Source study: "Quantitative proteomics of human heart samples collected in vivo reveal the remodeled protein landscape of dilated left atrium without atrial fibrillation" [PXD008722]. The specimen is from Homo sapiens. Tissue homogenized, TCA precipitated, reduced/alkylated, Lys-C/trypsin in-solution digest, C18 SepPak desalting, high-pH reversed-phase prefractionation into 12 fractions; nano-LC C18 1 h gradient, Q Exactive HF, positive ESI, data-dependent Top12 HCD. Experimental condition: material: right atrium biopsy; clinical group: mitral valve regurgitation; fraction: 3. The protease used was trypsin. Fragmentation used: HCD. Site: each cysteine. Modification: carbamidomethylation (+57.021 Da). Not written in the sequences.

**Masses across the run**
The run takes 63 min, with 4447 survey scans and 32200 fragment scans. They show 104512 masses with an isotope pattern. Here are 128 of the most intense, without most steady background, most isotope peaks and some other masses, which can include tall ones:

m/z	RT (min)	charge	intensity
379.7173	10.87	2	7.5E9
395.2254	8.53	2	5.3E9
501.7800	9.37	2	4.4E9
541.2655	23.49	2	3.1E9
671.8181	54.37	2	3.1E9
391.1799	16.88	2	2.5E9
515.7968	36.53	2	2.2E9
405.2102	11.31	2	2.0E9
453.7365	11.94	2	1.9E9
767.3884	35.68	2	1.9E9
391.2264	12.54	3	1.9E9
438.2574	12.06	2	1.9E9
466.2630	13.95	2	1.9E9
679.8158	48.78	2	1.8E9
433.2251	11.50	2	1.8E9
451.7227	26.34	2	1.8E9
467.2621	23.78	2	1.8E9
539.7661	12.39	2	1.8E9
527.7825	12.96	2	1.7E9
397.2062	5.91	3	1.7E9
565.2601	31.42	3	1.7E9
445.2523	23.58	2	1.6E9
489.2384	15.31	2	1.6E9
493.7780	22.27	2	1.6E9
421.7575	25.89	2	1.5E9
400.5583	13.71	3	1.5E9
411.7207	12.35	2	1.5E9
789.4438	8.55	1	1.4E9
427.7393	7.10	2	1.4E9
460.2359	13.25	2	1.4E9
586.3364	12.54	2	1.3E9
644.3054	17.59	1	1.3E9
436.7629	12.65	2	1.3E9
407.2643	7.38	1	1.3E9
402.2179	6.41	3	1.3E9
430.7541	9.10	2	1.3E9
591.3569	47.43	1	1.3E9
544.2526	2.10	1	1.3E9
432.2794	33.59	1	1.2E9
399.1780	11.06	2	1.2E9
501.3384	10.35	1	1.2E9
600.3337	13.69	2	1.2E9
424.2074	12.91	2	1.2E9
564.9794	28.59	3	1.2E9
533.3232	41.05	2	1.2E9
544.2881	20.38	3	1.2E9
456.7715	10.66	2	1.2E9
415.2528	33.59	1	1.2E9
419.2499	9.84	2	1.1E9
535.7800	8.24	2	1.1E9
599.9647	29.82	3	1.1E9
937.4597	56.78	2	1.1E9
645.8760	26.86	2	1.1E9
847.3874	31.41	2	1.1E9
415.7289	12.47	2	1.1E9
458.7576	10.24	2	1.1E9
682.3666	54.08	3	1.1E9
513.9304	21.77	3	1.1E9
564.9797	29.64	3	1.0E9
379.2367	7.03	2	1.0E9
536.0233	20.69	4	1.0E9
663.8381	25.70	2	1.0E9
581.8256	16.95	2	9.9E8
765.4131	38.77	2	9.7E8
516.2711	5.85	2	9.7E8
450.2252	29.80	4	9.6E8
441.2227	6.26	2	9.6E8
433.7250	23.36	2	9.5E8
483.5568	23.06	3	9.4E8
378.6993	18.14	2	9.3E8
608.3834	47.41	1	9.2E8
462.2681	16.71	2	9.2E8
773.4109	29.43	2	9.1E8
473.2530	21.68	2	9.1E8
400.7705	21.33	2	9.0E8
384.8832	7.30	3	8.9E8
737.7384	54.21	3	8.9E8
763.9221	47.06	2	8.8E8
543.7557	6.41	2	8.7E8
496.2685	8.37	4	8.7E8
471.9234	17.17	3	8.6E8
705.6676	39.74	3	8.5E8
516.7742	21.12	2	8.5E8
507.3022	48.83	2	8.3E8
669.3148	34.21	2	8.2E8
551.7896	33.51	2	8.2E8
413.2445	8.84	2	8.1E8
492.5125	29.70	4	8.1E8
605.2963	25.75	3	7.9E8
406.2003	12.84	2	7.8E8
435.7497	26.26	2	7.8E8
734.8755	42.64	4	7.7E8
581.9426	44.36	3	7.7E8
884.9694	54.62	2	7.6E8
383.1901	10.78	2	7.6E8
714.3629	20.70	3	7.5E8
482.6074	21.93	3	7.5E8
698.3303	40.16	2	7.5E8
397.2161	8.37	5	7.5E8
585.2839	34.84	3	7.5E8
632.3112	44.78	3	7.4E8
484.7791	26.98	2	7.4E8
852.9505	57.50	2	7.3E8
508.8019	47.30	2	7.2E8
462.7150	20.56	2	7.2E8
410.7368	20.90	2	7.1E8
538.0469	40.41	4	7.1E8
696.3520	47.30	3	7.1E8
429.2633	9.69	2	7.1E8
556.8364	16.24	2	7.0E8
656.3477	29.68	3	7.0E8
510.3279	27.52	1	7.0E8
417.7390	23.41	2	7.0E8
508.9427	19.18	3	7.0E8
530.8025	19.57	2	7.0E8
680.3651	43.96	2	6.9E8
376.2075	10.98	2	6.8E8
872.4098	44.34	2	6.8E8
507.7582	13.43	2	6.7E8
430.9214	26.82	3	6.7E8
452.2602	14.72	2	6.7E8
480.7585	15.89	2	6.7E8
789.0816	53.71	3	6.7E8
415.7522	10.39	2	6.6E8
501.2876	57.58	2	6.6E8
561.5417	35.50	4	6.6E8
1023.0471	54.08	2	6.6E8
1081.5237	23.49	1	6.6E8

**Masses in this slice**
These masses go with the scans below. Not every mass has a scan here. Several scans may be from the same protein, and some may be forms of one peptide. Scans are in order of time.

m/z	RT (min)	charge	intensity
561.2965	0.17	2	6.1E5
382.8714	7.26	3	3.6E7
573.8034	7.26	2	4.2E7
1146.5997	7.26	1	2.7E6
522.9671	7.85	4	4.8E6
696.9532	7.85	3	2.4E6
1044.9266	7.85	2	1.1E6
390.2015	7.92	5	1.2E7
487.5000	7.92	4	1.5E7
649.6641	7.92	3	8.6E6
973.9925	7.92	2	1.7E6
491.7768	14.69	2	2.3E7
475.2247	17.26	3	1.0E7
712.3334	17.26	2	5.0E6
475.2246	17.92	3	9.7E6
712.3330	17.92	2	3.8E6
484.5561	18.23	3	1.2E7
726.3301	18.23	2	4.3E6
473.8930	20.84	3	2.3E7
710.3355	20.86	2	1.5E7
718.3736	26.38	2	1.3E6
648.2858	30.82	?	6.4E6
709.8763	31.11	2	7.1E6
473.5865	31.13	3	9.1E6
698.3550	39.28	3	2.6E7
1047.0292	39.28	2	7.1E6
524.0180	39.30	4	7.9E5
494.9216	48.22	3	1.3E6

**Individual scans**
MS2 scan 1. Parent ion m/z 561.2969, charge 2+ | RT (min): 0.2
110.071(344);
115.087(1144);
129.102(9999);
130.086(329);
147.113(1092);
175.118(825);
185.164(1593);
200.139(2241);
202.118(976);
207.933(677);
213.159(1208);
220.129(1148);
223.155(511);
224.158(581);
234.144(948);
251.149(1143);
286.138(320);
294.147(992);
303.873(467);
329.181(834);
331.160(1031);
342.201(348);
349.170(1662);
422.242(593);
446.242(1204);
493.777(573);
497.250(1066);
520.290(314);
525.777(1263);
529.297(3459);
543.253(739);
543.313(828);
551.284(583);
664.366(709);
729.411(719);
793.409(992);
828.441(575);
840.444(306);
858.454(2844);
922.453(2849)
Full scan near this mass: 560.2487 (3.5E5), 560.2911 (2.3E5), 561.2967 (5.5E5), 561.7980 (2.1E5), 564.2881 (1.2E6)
Candidate peptides:
* AKEELEKM[Oxidation]K [confident, 99%]
Protein: MICOS complex subunit MIC60 (IMMT, Q16891)
Interpreted peaks:
m/z 147.11: y1
m/z 294.15: y2
m/z 422.24: y3
m/z 551.28: y4
m/z 664.37: y5
m/z 793.41: y6
m/z 922.45: y7
m/z 525.78: y8 2+
m/z 200.14: b2
m/z 329.18: b3
m/z 828.44: b7
m/z 129.10: y1-H2O
m/z 130.09: y1-NH3
m/z 729.41: y6-CH4SO
m/z 858.45: y7-CH4SO
m/z 493.78: y8-CH4SO 2+
m/z 529.30: precursor-CH4SO 2+

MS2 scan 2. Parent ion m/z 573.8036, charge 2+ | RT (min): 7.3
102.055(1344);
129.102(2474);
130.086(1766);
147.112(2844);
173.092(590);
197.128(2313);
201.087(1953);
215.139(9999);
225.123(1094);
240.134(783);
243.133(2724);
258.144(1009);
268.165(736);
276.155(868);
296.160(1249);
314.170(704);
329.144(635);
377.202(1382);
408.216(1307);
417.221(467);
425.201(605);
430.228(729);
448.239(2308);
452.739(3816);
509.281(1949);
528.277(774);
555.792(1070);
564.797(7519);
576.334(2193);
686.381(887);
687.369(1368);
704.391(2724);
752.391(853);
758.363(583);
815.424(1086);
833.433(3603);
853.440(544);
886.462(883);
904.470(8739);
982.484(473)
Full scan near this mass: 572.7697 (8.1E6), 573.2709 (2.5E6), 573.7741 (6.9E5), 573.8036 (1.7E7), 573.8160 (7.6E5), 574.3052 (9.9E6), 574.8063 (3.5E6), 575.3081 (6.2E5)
Candidate peptides:
* ELAEQKATEK [confident, 99%]
Protein: MICOS complex subunit MIC60 (IMMT, Q16891)
Interpreted peaks:
m/z 147.11: y1
m/z 276.16: y2
m/z 377.20: y3
m/z 448.24: y4
m/z 576.33: y5
m/z 704.39: y6
m/z 833.43: y7
m/z 417.22: y7 2+
m/z 904.47: y8
m/z 452.74: y8 2+
m/z 509.28: y9 2+
m/z 243.13: b2
m/z 314.17: b3
m/z 129.10: y1-H2O
m/z 130.09: y1-NH3
m/z 258.14: y2-H2O
m/z 430.23: y4-H2O
m/z 686.38: y6-H2O
m/z 687.37: y6-NH3
m/z 815.42: y7-H2O
m/z 408.22: y7-H2O 2+
m/z 886.46: y8-H2O
m/z 225.12: b2-H2O
m/z 296.16: b3-H2O
m/z 425.20: b4-H2O
m/z 752.39: b7-H2O
m/z 853.44: b8-H2O
m/z 982.48: b9-H2O
m/z 102.06: a1
m/z 215.14: a2
m/z 564.80: precursor-H2O 2+
m/z 173.09: int AT
m/z 201.09: int AE
m/z 329.14: int AEQ

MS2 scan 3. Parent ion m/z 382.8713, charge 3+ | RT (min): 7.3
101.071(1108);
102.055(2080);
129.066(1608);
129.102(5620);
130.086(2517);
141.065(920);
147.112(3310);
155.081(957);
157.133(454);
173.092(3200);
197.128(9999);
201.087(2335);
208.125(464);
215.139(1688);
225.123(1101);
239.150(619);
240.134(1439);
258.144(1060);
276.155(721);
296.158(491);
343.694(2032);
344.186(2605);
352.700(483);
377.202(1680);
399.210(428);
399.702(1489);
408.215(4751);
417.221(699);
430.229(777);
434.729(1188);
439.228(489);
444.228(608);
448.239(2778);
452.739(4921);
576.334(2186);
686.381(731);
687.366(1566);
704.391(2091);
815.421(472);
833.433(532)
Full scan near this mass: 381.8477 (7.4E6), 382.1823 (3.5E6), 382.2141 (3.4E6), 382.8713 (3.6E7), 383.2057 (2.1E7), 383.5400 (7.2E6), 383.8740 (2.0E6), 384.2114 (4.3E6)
Same neutral mass as scan 2, at another charge and at about the same time. Recurring here: that scan's y2, y3, y4, y5, y6, y7, y7 2+ and y8 2+.
Candidate peptides:
* ELAEQKATEK [confident, 99%]
Protein: MICOS complex subunit MIC60 (IMMT, Q16891)
Interpreted peaks:
m/z 147.11: y1
m/z 276.16: y2
m/z 377.20: y3
m/z 448.24: y4
m/z 576.33: y5
m/z 704.39: y6
m/z 352.70: y6 2+
m/z 833.43: y7
m/z 417.22: y7 2+
m/z 452.74: y8 2+
m/z 129.10: y1-H2O
m/z 130.09: y1-NH3
m/z 258.14: y2-H2O
m/z 430.23: y4-H2O
m/z 686.38: y6-H2O
m/z 687.37: y6-NH3
m/z 343.69: y6-H2O 2+
m/z 344.19: y6-NH3 2+
m/z 815.42: y7-H2O
m/z 408.22: y7-H2O 2+
m/z 444.23: y8-NH3 2+
m/z 225.12: b2-H2O
m/z 296.16: b3-H2O
m/z 102.06: a1
m/z 215.14: a2
m/z 155.08: int AT-H2O
m/z 173.09: int AT
m/z 201.09: int AE
m/z 101.07: immonium Q

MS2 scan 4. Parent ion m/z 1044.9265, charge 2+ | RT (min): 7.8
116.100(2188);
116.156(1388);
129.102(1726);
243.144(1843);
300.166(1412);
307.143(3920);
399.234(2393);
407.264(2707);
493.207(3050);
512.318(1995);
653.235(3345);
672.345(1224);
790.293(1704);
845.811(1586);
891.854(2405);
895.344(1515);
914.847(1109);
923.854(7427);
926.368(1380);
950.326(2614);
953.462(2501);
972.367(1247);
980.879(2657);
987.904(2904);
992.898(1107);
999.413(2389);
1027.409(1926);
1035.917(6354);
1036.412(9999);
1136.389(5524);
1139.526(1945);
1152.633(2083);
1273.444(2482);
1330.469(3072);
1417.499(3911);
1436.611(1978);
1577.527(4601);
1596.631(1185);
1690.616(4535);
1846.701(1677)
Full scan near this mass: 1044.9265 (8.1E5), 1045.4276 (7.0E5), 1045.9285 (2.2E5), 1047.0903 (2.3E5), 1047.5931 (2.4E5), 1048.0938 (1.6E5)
Candidate peptides:
* NKGVLCSGHGECHCGECK [confident, 99%]
Protein: Integrin beta-5 (ITGB5, P18084)
Interpreted peaks:
m/z 307.14: y2
m/z 493.21: y4
m/z 653.24: y5
m/z 790.29: y6
m/z 950.33: y7
m/z 1136.39: y9
m/z 1273.44: y10
m/z 1330.47: y11
m/z 1417.50: y12
m/z 1577.53: y13
m/z 1690.62: y14
m/z 845.81: y14 2+
m/z 895.34: y15 2+
m/z 1846.70: y16
m/z 923.85: y16 2+
m/z 987.90: y17 2+
m/z 243.14: b2
m/z 300.17: b3
m/z 399.23: b4
m/z 512.32: b5
m/z 672.35: b6
m/z 953.46: b9
m/z 1139.53: b11
m/z 1436.61: b13
m/z 1596.63: b14
m/z 891.85: b16 2+
m/z 129.10: y1-H2O
m/z 914.85: y16-H2O 2+
m/z 1035.92: precursor-H2O 2+
m/z 1036.41: precursor-NH3 2+

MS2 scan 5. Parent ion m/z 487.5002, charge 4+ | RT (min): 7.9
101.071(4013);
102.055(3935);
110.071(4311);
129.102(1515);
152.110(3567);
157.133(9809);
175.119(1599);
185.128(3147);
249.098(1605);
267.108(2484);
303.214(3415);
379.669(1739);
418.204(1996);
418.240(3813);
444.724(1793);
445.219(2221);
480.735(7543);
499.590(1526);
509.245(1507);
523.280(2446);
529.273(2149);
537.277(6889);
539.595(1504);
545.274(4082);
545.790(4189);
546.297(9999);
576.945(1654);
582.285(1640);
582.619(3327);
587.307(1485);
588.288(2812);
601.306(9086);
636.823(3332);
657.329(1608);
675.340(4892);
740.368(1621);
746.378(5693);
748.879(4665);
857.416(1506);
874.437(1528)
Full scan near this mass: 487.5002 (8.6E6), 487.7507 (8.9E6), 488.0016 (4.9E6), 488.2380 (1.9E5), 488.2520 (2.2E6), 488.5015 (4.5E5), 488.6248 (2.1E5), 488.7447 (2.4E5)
Candidate peptides:
* ALEHHRSEIQAEQDRK [confident, 99%]
Protein: MICOS complex subunit MIC60 (IMMT, Q16891)
Interpreted peaks:
m/z 303.21: y2
m/z 152.11: y2 2+
m/z 418.24: y3
m/z 546.30: y4
m/z 675.34: y5
m/z 746.38: y6
m/z 874.44: y7
m/z 748.88: y12 2+
m/z 499.59: y12 3+
m/z 545.27: y13 3+
m/z 185.13: b2
m/z 588.29: b5
m/z 480.74: b8 2+
m/z 537.28: b9 2+
m/z 601.31: b10 2+
m/z 636.82: b11 2+
m/z 129.10: y1-H2O
m/z 529.27: y4-NH3
m/z 657.33: y5-H2O
m/z 857.42: y7-NH3
m/z 740.37: y12-NH3 2+
m/z 157.13: a2
m/z 249.10: int EH-H2O
m/z 267.11: int EH
m/z 101.07: immonium Q
m/z 102.06: immonium E
m/z 110.07: immonium H

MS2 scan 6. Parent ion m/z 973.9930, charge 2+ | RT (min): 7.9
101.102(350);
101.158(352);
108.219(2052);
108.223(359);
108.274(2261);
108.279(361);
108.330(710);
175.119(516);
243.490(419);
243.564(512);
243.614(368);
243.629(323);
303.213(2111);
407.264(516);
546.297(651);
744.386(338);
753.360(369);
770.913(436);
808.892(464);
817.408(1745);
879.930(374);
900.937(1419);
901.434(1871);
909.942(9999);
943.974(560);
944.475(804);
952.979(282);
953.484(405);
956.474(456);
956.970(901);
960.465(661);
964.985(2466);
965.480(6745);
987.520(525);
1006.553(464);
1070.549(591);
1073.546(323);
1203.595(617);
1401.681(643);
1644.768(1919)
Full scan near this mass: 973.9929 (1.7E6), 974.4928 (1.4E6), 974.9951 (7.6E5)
Candidate peptides:
* ALEHHRSEIQAEQDRK [fairly confident, 90%]
Protein: MICOS complex subunit MIC60 (IMMT, Q16891)
Interpreted peaks:
m/z 303.21: y2
m/z 546.30: y4
m/z 987.52: y8
m/z 1203.60: y10
m/z 817.41: y13 2+
m/z 744.39: b6
m/z 960.47: b8
m/z 1073.55: b9
m/z 1401.68: b12
m/z 1644.77: b14
m/z 900.94: b15 2+
m/z 808.89: y13-NH3 2+
m/z 964.99: precursor-H2O 2+
m/z 965.48: precursor-NH3 2+
m/z 901.43: b15 2+ iso1

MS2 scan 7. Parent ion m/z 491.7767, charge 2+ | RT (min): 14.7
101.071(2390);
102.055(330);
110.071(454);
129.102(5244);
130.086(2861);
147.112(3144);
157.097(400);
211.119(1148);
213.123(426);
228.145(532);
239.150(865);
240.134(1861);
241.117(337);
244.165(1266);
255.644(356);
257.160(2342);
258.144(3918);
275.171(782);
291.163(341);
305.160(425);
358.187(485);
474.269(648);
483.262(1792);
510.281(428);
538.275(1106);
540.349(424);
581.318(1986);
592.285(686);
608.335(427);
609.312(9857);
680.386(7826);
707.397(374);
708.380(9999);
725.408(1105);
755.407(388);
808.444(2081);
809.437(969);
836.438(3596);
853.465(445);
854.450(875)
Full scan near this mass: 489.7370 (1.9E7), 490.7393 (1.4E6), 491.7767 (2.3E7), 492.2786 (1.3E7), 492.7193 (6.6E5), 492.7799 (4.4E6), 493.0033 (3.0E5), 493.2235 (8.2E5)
Candidate peptides:
* ARFYAVQK [confident, 99%]
Protein: MICOS complex subunit MIC60 (IMMT, Q16891)
Interpreted peaks:
m/z 147.11: y1
m/z 275.17: y2
m/z 608.34: y5
m/z 755.41: y6
m/z 228.15: b2
m/z 538.28: b4
m/z 609.31: b5
m/z 305.16: b5 2+
m/z 708.38: b6
m/z 836.44: b7
m/z 129.10: y1-H2O
m/z 130.09: y1-NH3
m/z 257.16: y2-H2O
m/z 258.14: y2-NH3
m/z 211.12: b2-NH3
m/z 358.19: b3-NH3
m/z 592.29: b5-NH3
m/z 510.28: a4
m/z 581.32: a5
m/z 680.39: a6
m/z 808.44: a7
m/z 483.26: precursor-NH3 2+
m/z 101.07: immonium Q

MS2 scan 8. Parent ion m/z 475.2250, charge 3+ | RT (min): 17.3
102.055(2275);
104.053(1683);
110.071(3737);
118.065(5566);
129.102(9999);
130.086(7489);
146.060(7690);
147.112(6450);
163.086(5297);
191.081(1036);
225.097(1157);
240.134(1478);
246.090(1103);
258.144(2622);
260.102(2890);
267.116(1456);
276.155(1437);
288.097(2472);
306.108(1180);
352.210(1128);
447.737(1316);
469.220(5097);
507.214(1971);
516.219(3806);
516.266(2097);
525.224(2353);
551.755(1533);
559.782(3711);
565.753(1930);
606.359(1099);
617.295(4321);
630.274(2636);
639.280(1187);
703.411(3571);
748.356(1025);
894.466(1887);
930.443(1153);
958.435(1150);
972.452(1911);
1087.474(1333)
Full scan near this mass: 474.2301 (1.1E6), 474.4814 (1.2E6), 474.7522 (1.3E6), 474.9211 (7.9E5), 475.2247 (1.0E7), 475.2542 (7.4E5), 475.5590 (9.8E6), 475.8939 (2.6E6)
Candidate peptides:
* W[Trp->Kynurenin]DSHFRESVEK [fairly confident, 90%]
Protein: MICOS complex subunit MIC60 (IMMT, Q16891)
Interpreted peaks:
m/z 147.11: y1
m/z 276.16: y2
m/z 894.47: y7
m/z 447.74: y7 2+
m/z 516.27: y8 2+
m/z 559.78: y9 2+
m/z 617.30: y10 2+
m/z 306.11: b2
m/z 525.22: b8 2+
m/z 639.28: b10 2+
m/z 129.10: y1-H2O
m/z 130.09: y1-NH3
m/z 258.14: y2-H2O
m/z 288.10: b2-H2O
m/z 516.22: b8-H2O 2+
m/z 565.75: b9-H2O 2+
m/z 630.27: b10-H2O 2+
m/z 163.09: a1
m/z 469.22: precursor-H2O 3+
m/z 225.10: int SH
m/z 102.06: immonium E
m/z 110.07: immonium H

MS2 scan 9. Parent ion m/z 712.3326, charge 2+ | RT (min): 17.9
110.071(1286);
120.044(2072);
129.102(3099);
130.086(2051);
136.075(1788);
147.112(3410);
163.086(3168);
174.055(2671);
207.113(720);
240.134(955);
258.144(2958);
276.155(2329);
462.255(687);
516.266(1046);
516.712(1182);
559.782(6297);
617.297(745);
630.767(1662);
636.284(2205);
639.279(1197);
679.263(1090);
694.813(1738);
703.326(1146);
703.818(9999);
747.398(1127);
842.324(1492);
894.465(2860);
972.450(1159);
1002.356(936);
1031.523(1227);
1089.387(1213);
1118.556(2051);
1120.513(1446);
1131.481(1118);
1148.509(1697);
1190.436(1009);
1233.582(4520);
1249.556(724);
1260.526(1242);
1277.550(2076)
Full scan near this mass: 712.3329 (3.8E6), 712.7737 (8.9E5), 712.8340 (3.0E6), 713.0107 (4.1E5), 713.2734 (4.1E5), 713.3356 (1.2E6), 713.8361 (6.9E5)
The same neutral mass as scan 8, in a different charge state. Recurring here: that scan's b10 2+, y1, y2, y7, y8 2+, y9 2+ and y10 2+.
Candidate peptides:
* W[Trp->Kynurenin]DSHFRESVEK [fairly confident, 90%]
Protein: MICOS complex subunit MIC60 (IMMT, Q16891)
Interpreted peaks:
m/z 147.11: y1
m/z 276.16: y2
m/z 462.26: y4
m/z 747.40: y6
m/z 894.47: y7
m/z 1031.52: y8
m/z 516.27: y8 2+
m/z 1118.56: y9
m/z 559.78: y9 2+
m/z 1233.58: y10
m/z 617.30: y10 2+
m/z 1148.51: b9
m/z 1277.55: b10
m/z 639.28: b10 2+
m/z 129.10: y1-H2O
m/z 130.09: y1-NH3
m/z 258.14: y2-H2O
m/z 516.71: b8-NH3 2+
m/z 1131.48: b9-NH3
m/z 1260.53: b10-NH3
m/z 630.77: b10-NH3 2+
m/z 163.09: a1
m/z 1120.51: a9
m/z 1249.56: a10
m/z 703.33: precursor-H2O 2+
m/z 703.82: precursor-NH3 2+
m/z 110.07: immonium H

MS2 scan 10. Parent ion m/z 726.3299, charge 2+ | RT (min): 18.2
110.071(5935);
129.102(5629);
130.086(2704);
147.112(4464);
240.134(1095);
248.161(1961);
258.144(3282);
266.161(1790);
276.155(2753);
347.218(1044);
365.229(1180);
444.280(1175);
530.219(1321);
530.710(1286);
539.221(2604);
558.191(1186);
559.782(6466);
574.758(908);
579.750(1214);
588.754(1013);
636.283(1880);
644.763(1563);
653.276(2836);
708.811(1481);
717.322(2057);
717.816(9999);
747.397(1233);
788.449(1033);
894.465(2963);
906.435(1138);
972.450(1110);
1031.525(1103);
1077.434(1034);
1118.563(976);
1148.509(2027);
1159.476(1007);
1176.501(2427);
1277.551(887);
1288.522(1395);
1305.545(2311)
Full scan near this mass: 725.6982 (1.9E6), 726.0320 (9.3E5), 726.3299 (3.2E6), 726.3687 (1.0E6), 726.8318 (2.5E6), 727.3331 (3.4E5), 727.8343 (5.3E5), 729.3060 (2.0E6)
Compared with scan 8, the neutral mass is about 27.99 Da heavier. Recurring here: scan 8's y1, y2, y7 and y9 2+. Moved by the same mass, divided by the ion's charge: scan 8's b8 2+ to 539.22, b10 2+ to 653.28.
Candidate peptides:
* W[Dioxidation]DSHFRESVEK [fairly confident, 90%]
Protein: MICOS complex subunit MIC60 (IMMT, Q16891)
Interpreted peaks:
m/z 147.11: y1
m/z 276.16: y2
m/z 747.40: y6
m/z 894.47: y7
m/z 1031.53: y8
m/z 1118.56: y9
m/z 559.78: y9 2+
m/z 558.19: b4
m/z 1077.43: b8
m/z 539.22: b8 2+
m/z 1176.50: b9
m/z 588.75: b9 2+
m/z 1305.55: b10
m/z 653.28: b10 2+
m/z 129.10: y1-H2O
m/z 130.09: y1-NH3
m/z 258.14: y2-H2O
m/z 530.22: b8-H2O 2+
m/z 530.71: b8-NH3 2+
m/z 1159.48: b9-NH3
m/z 579.75: b9-H2O 2+
m/z 1288.52: b10-NH3
m/z 644.76: b10-NH3 2+
m/z 1148.51: a9
m/z 1277.55: a10
m/z 717.32: precursor-H2O 2+
m/z 717.82: precursor-NH3 2+
m/z 110.07: immonium H

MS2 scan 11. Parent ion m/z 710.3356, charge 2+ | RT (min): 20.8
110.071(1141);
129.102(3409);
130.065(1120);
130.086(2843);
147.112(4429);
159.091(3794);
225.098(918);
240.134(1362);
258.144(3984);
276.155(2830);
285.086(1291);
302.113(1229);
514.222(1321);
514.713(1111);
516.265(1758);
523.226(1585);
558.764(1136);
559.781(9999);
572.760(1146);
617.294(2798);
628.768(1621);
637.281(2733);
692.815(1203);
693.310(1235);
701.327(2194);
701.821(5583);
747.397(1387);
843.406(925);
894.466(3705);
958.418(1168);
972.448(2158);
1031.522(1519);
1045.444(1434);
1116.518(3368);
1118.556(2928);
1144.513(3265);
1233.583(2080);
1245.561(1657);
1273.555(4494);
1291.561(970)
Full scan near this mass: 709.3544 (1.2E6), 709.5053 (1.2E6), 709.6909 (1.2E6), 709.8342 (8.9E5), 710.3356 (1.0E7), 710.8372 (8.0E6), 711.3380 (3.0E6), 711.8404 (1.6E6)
Relative to scan 9, the neutral mass is about 3.99 Da lighter. Shared peaks include scan 9's y6, y7, y8, y8 2+, y9, y9 2+, y10 and y10 2+. Moved by the same mass, divided by the ion's charge: that scan's b9 to 1144.51, b10 to 1273.56, b10 2+ to 637.28.
Candidate peptides:
* WDSHFRESVEK [confident, 99%]
Protein: MICOS complex subunit MIC60 (IMMT, Q16891)
Interpreted peaks:
m/z 147.11: y1
m/z 276.16: y2
m/z 747.40: y6
m/z 894.47: y7
m/z 1031.52: y8
m/z 516.27: y8 2+
m/z 1118.56: y9
m/z 559.78: y9 2+
m/z 1233.58: y10
m/z 617.29: y10 2+
m/z 302.11: b2
m/z 958.42: b7
m/z 1045.44: b8
m/z 523.23: b8 2+
m/z 1144.51: b9
m/z 572.76: b9 2+
m/z 1273.56: b10
m/z 637.28: b10 2+
m/z 129.10: y1-H2O
m/z 130.09: y1-NH3
m/z 258.14: y2-H2O
m/z 514.22: b8-H2O 2+
m/z 514.71: b8-NH3 2+
m/z 628.77: b10-NH3 2+
m/z 1116.52: a9
m/z 1245.56: a10
m/z 701.33: precursor-H2O 2+
m/z 701.82: precursor-NH3 2+
m/z 225.10: int SH
m/z 110.07: immonium H
m/z 159.09: immonium W

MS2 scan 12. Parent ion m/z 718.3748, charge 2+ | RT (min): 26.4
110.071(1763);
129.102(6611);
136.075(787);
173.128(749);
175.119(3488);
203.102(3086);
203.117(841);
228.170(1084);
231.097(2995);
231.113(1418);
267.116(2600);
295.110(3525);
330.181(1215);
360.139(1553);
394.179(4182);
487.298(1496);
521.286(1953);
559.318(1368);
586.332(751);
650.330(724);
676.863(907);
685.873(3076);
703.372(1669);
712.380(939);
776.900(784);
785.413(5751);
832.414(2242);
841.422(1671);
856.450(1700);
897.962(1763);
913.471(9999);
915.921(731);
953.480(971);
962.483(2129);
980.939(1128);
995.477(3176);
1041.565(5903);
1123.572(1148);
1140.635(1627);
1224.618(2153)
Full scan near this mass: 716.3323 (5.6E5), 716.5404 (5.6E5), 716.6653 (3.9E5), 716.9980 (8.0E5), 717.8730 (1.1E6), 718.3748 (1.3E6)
Candidate peptides:
* M[Oxidation]FVKGAPEGVIDR as its M+1 isotope [confident, 99%]
Protein: Sarcoplasmic/endoplasmic reticulum calcium ATPase 2 (ATP2A2, P16615) (or a close relative)
Interpreted peaks:
m/z 175.12: y1
m/z 559.32: y5
m/z 785.41: y7
m/z 856.45: y8
m/z 913.47: y9
m/z 1041.57: y10
m/z 521.29: y10 2+
m/z 1140.64: y11
m/z 295.11: b2
m/z 394.18: b3
m/z 650.33: b6
m/z 231.11: b2-CH4SO
m/z 330.18: b3-CH4SO
m/z 586.33: b6-CH4SO
m/z 267.12: a2
m/z 685.87: precursor-CH4SO 2+
m/z 228.17: int VK

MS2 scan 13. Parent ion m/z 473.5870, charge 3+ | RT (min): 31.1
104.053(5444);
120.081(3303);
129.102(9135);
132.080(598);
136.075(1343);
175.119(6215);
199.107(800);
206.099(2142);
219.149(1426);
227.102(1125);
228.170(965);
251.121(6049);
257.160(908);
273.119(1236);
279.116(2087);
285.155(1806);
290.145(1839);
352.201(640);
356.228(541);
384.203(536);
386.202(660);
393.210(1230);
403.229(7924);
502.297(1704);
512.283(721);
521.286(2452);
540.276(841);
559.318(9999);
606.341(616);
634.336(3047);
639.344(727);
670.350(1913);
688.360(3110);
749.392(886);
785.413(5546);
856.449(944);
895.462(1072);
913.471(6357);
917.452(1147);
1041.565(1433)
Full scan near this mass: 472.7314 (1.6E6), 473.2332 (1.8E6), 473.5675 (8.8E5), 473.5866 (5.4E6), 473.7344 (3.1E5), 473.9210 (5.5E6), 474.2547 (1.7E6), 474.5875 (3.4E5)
Candidate peptides:
* MFVKGAPEGVIDR [confident, 99%]
Protein: Sarcoplasmic/endoplasmic reticulum calcium ATPase 2 (ATP2A2, P16615) (or a close relative)
Interpreted peaks:
m/z 175.12: y1
m/z 290.15: y2
m/z 403.23: y3
m/z 502.30: y4
m/z 559.32: y5
m/z 688.36: y6
m/z 785.41: y7
m/z 393.21: y7 2+
m/z 856.45: y8
m/z 913.47: y9
m/z 1041.57: y10
m/z 521.29: y10 2+
m/z 279.12: b2
m/z 634.34: b6
m/z 917.45: b9
m/z 273.12: y2-NH3
m/z 386.20: y3-NH3
m/z 670.35: y6-H2O
m/z 384.20: y7-H2O 2+
m/z 895.46: y9-H2O
m/z 512.28: y10-H2O 2+
m/z 251.12: a2
m/z 606.34: a6
m/z 199.11: int PE-CO
m/z 227.10: int PE
m/z 228.17: int VK
m/z 257.16: int KGA
m/z 356.23: int VKGA
m/z 104.05: immonium M
m/z 120.08: immonium F

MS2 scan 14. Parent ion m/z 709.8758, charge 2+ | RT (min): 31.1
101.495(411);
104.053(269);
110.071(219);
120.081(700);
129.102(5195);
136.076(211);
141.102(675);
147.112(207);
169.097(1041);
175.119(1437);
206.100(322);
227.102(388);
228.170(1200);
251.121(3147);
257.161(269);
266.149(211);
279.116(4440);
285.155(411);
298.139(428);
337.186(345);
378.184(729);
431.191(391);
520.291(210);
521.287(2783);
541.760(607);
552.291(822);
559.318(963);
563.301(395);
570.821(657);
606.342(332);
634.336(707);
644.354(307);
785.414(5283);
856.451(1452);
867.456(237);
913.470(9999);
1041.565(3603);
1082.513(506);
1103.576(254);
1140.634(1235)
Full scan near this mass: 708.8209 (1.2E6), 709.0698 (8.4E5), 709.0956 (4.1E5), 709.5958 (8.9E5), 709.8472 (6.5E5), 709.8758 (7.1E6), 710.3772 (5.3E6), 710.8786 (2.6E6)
The same neutral mass as scan 13, at another charge and at about the same time. Recurring here: that scan's b6, y1, y5, y7, y8, y9, y10 and y10 2+.
Candidate peptides:
* MFVKGAPEGVIDR [confident, 99%]
Protein: Sarcoplasmic/endoplasmic reticulum calcium ATPase 2 (ATP2A2, P16615) (or a close relative)
Interpreted peaks:
m/z 175.12: y1
m/z 559.32: y5
m/z 785.41: y7
m/z 856.45: y8
m/z 913.47: y9
m/z 1041.57: y10
m/z 521.29: y10 2+
m/z 1140.63: y11
m/z 570.82: y11 2+
m/z 644.35: y12 2+
m/z 279.12: b2
m/z 378.18: b3
m/z 563.30: b5
m/z 634.34: b6
m/z 251.12: a2
m/z 606.34: a6
m/z 141.10: int AP-CO
m/z 169.10: int AP
m/z 227.10: int PE
m/z 228.17: int VK
m/z 257.16: int KGA
m/z 298.14: int APE
m/z 104.05: immonium M
m/z 120.08: immonium F

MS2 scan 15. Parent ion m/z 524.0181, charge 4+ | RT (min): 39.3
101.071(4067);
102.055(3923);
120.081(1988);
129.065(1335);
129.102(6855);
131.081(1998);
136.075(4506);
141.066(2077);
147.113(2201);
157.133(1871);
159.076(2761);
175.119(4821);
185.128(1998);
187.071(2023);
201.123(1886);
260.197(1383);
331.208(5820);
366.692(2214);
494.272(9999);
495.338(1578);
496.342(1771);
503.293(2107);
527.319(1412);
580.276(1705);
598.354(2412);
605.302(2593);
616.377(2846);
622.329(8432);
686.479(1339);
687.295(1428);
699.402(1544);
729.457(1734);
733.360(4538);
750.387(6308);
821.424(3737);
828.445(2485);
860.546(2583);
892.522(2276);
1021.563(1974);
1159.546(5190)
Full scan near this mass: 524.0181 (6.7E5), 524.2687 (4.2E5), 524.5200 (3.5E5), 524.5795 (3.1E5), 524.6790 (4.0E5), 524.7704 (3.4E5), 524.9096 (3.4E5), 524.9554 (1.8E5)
Candidate peptides:
* LAKVDATEESDLAQQYGVR [confident, 99%]
Protein: Protein disulfide-isomerase (P4HB, P07237)
Interpreted peaks:
m/z 175.12: y1
m/z 331.21: y3
m/z 494.27: y4
m/z 622.33: y5
m/z 750.39: y6
m/z 821.42: y7
m/z 185.13: b2
m/z 527.32: b5
m/z 598.35: b6
m/z 699.40: b7
m/z 828.45: b8
m/z 1159.55: b11
m/z 580.28: b11 2+
m/z 605.30: y5-NH3
m/z 733.36: y6-NH3
m/z 157.13: a2
m/z 159.08: int DA-CO
m/z 187.07: int DA
m/z 101.07: immonium Q
m/z 102.06: immonium E
m/z 136.08: immonium Y

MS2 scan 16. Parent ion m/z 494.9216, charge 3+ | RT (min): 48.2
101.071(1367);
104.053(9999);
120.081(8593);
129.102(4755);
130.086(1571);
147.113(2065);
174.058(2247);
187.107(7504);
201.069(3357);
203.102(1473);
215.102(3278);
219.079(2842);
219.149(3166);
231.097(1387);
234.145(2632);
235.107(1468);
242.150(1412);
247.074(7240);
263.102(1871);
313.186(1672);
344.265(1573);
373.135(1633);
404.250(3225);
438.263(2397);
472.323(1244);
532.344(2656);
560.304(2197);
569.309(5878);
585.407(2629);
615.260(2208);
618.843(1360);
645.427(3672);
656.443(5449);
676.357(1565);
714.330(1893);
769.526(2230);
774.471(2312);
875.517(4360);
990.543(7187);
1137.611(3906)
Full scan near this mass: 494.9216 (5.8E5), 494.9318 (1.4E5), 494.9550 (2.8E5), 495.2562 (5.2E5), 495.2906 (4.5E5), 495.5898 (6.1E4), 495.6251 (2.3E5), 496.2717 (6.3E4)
Candidate peptides:
* MN[Deamidated]VFDTELKGLSK [confident, 99%]
Protein: Sarcoplasmic/endoplasmic reticulum calcium ATPase 2 (ATP2A2, P16615)
Interpreted peaks:
m/z 147.11: y1
m/z 234.15: y2
m/z 404.25: y4
m/z 532.34: y5
m/z 645.43: y6
m/z 774.47: y7
m/z 875.52: y8
m/z 438.26: y8 2+
m/z 990.54: y9
m/z 1137.61: y10
m/z 569.31: y10 2+
m/z 618.84: y11 2+
m/z 676.36: y12 2+
m/z 247.07: b2
m/z 129.10: y1-H2O
m/z 130.09: y1-NH3
m/z 560.30: y10-H2O 2+
m/z 219.08: a2
m/z 187.11: int N[Deamidated]V-CO
m/z 203.10: int TE-CO
m/z 215.10: int N[Deamidated]V
m/z 231.10: int TE
m/z 235.11: int FD-CO
m/z 263.10: int FD
m/z 104.05: immonium M
m/z 120.08: immonium F

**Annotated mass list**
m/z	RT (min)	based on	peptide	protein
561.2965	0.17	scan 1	AKEELEKM[Oxidation]K	IMMT
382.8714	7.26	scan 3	ELAEQKATEK	IMMT
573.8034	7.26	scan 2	ELAEQKATEK	IMMT
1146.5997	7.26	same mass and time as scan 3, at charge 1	ELAEQKATEK	IMMT
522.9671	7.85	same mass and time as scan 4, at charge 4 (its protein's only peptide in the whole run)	NKGVLCSGHGECHCGECK	ITGB5 (rests on one peptide)
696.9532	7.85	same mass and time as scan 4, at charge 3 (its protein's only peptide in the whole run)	NKGVLCSGHGECHCGECK	ITGB5 (rests on one peptide)
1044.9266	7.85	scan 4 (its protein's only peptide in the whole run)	NKGVLCSGHGECHCGECK	ITGB5 (rests on one peptide)
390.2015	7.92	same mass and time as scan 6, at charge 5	ALEHHRSEIQAEQDRK	IMMT
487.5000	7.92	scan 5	ALEHHRSEIQAEQDRK	IMMT
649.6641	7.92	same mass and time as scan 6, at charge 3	ALEHHRSEIQAEQDRK	IMMT
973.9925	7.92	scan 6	ALEHHRSEIQAEQDRK	IMMT
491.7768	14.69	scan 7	ARFYAVQK	IMMT
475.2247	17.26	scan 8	W[Trp->Kynurenin]DSHFRESVEK	IMMT
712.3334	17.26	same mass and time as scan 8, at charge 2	W[Trp->Kynurenin]DSHFRESVEK	IMMT
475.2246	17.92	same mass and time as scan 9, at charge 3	W[Trp->Kynurenin]DSHFRESVEK	IMMT
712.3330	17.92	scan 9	W[Trp->Kynurenin]DSHFRESVEK	IMMT
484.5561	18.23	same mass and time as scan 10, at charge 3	W[Dioxidation]DSHFRESVEK	IMMT
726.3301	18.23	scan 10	W[Dioxidation]DSHFRESVEK	IMMT
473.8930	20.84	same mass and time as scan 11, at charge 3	WDSHFRESVEK	IMMT
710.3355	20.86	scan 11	WDSHFRESVEK	IMMT
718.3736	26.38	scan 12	M[Oxidation]FVKGAPEGVIDR as its M+1 isotope	ATP2A2 (or a close relative)
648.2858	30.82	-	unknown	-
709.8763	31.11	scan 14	MFVKGAPEGVIDR	ATP2A2 (or a close relative)
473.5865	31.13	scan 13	MFVKGAPEGVIDR	ATP2A2 (or a close relative)
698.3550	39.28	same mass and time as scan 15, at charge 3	LAKVDATEESDLAQQYGVR	P4HB
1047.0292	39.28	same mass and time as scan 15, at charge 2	LAKVDATEESDLAQQYGVR	P4HB
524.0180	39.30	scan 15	LAKVDATEESDLAQQYGVR	P4HB
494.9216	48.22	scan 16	MN[Deamidated]VFDTELKGLSK	ATP2A2

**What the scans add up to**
- Scans 1, 2, 3, 5, 6, 7, 8, 9, 10 and 11: 5 peptides of MICOS complex subunit MIC60 (IMMT, Q16891). These scans cover residues 67-77, 298-306, 418-427, 452-467 and 633-640 of its 758 residues.
- Scans 12, 13, 14 and 16: 2 peptides of Sarcoplasmic/endoplasmic reticulum calcium ATPase 2 (ATP2A2, P16615). These scans cover residues 452-464 and 511-523 of its 1042 residues. 1 of the peptides could also come from a close relative.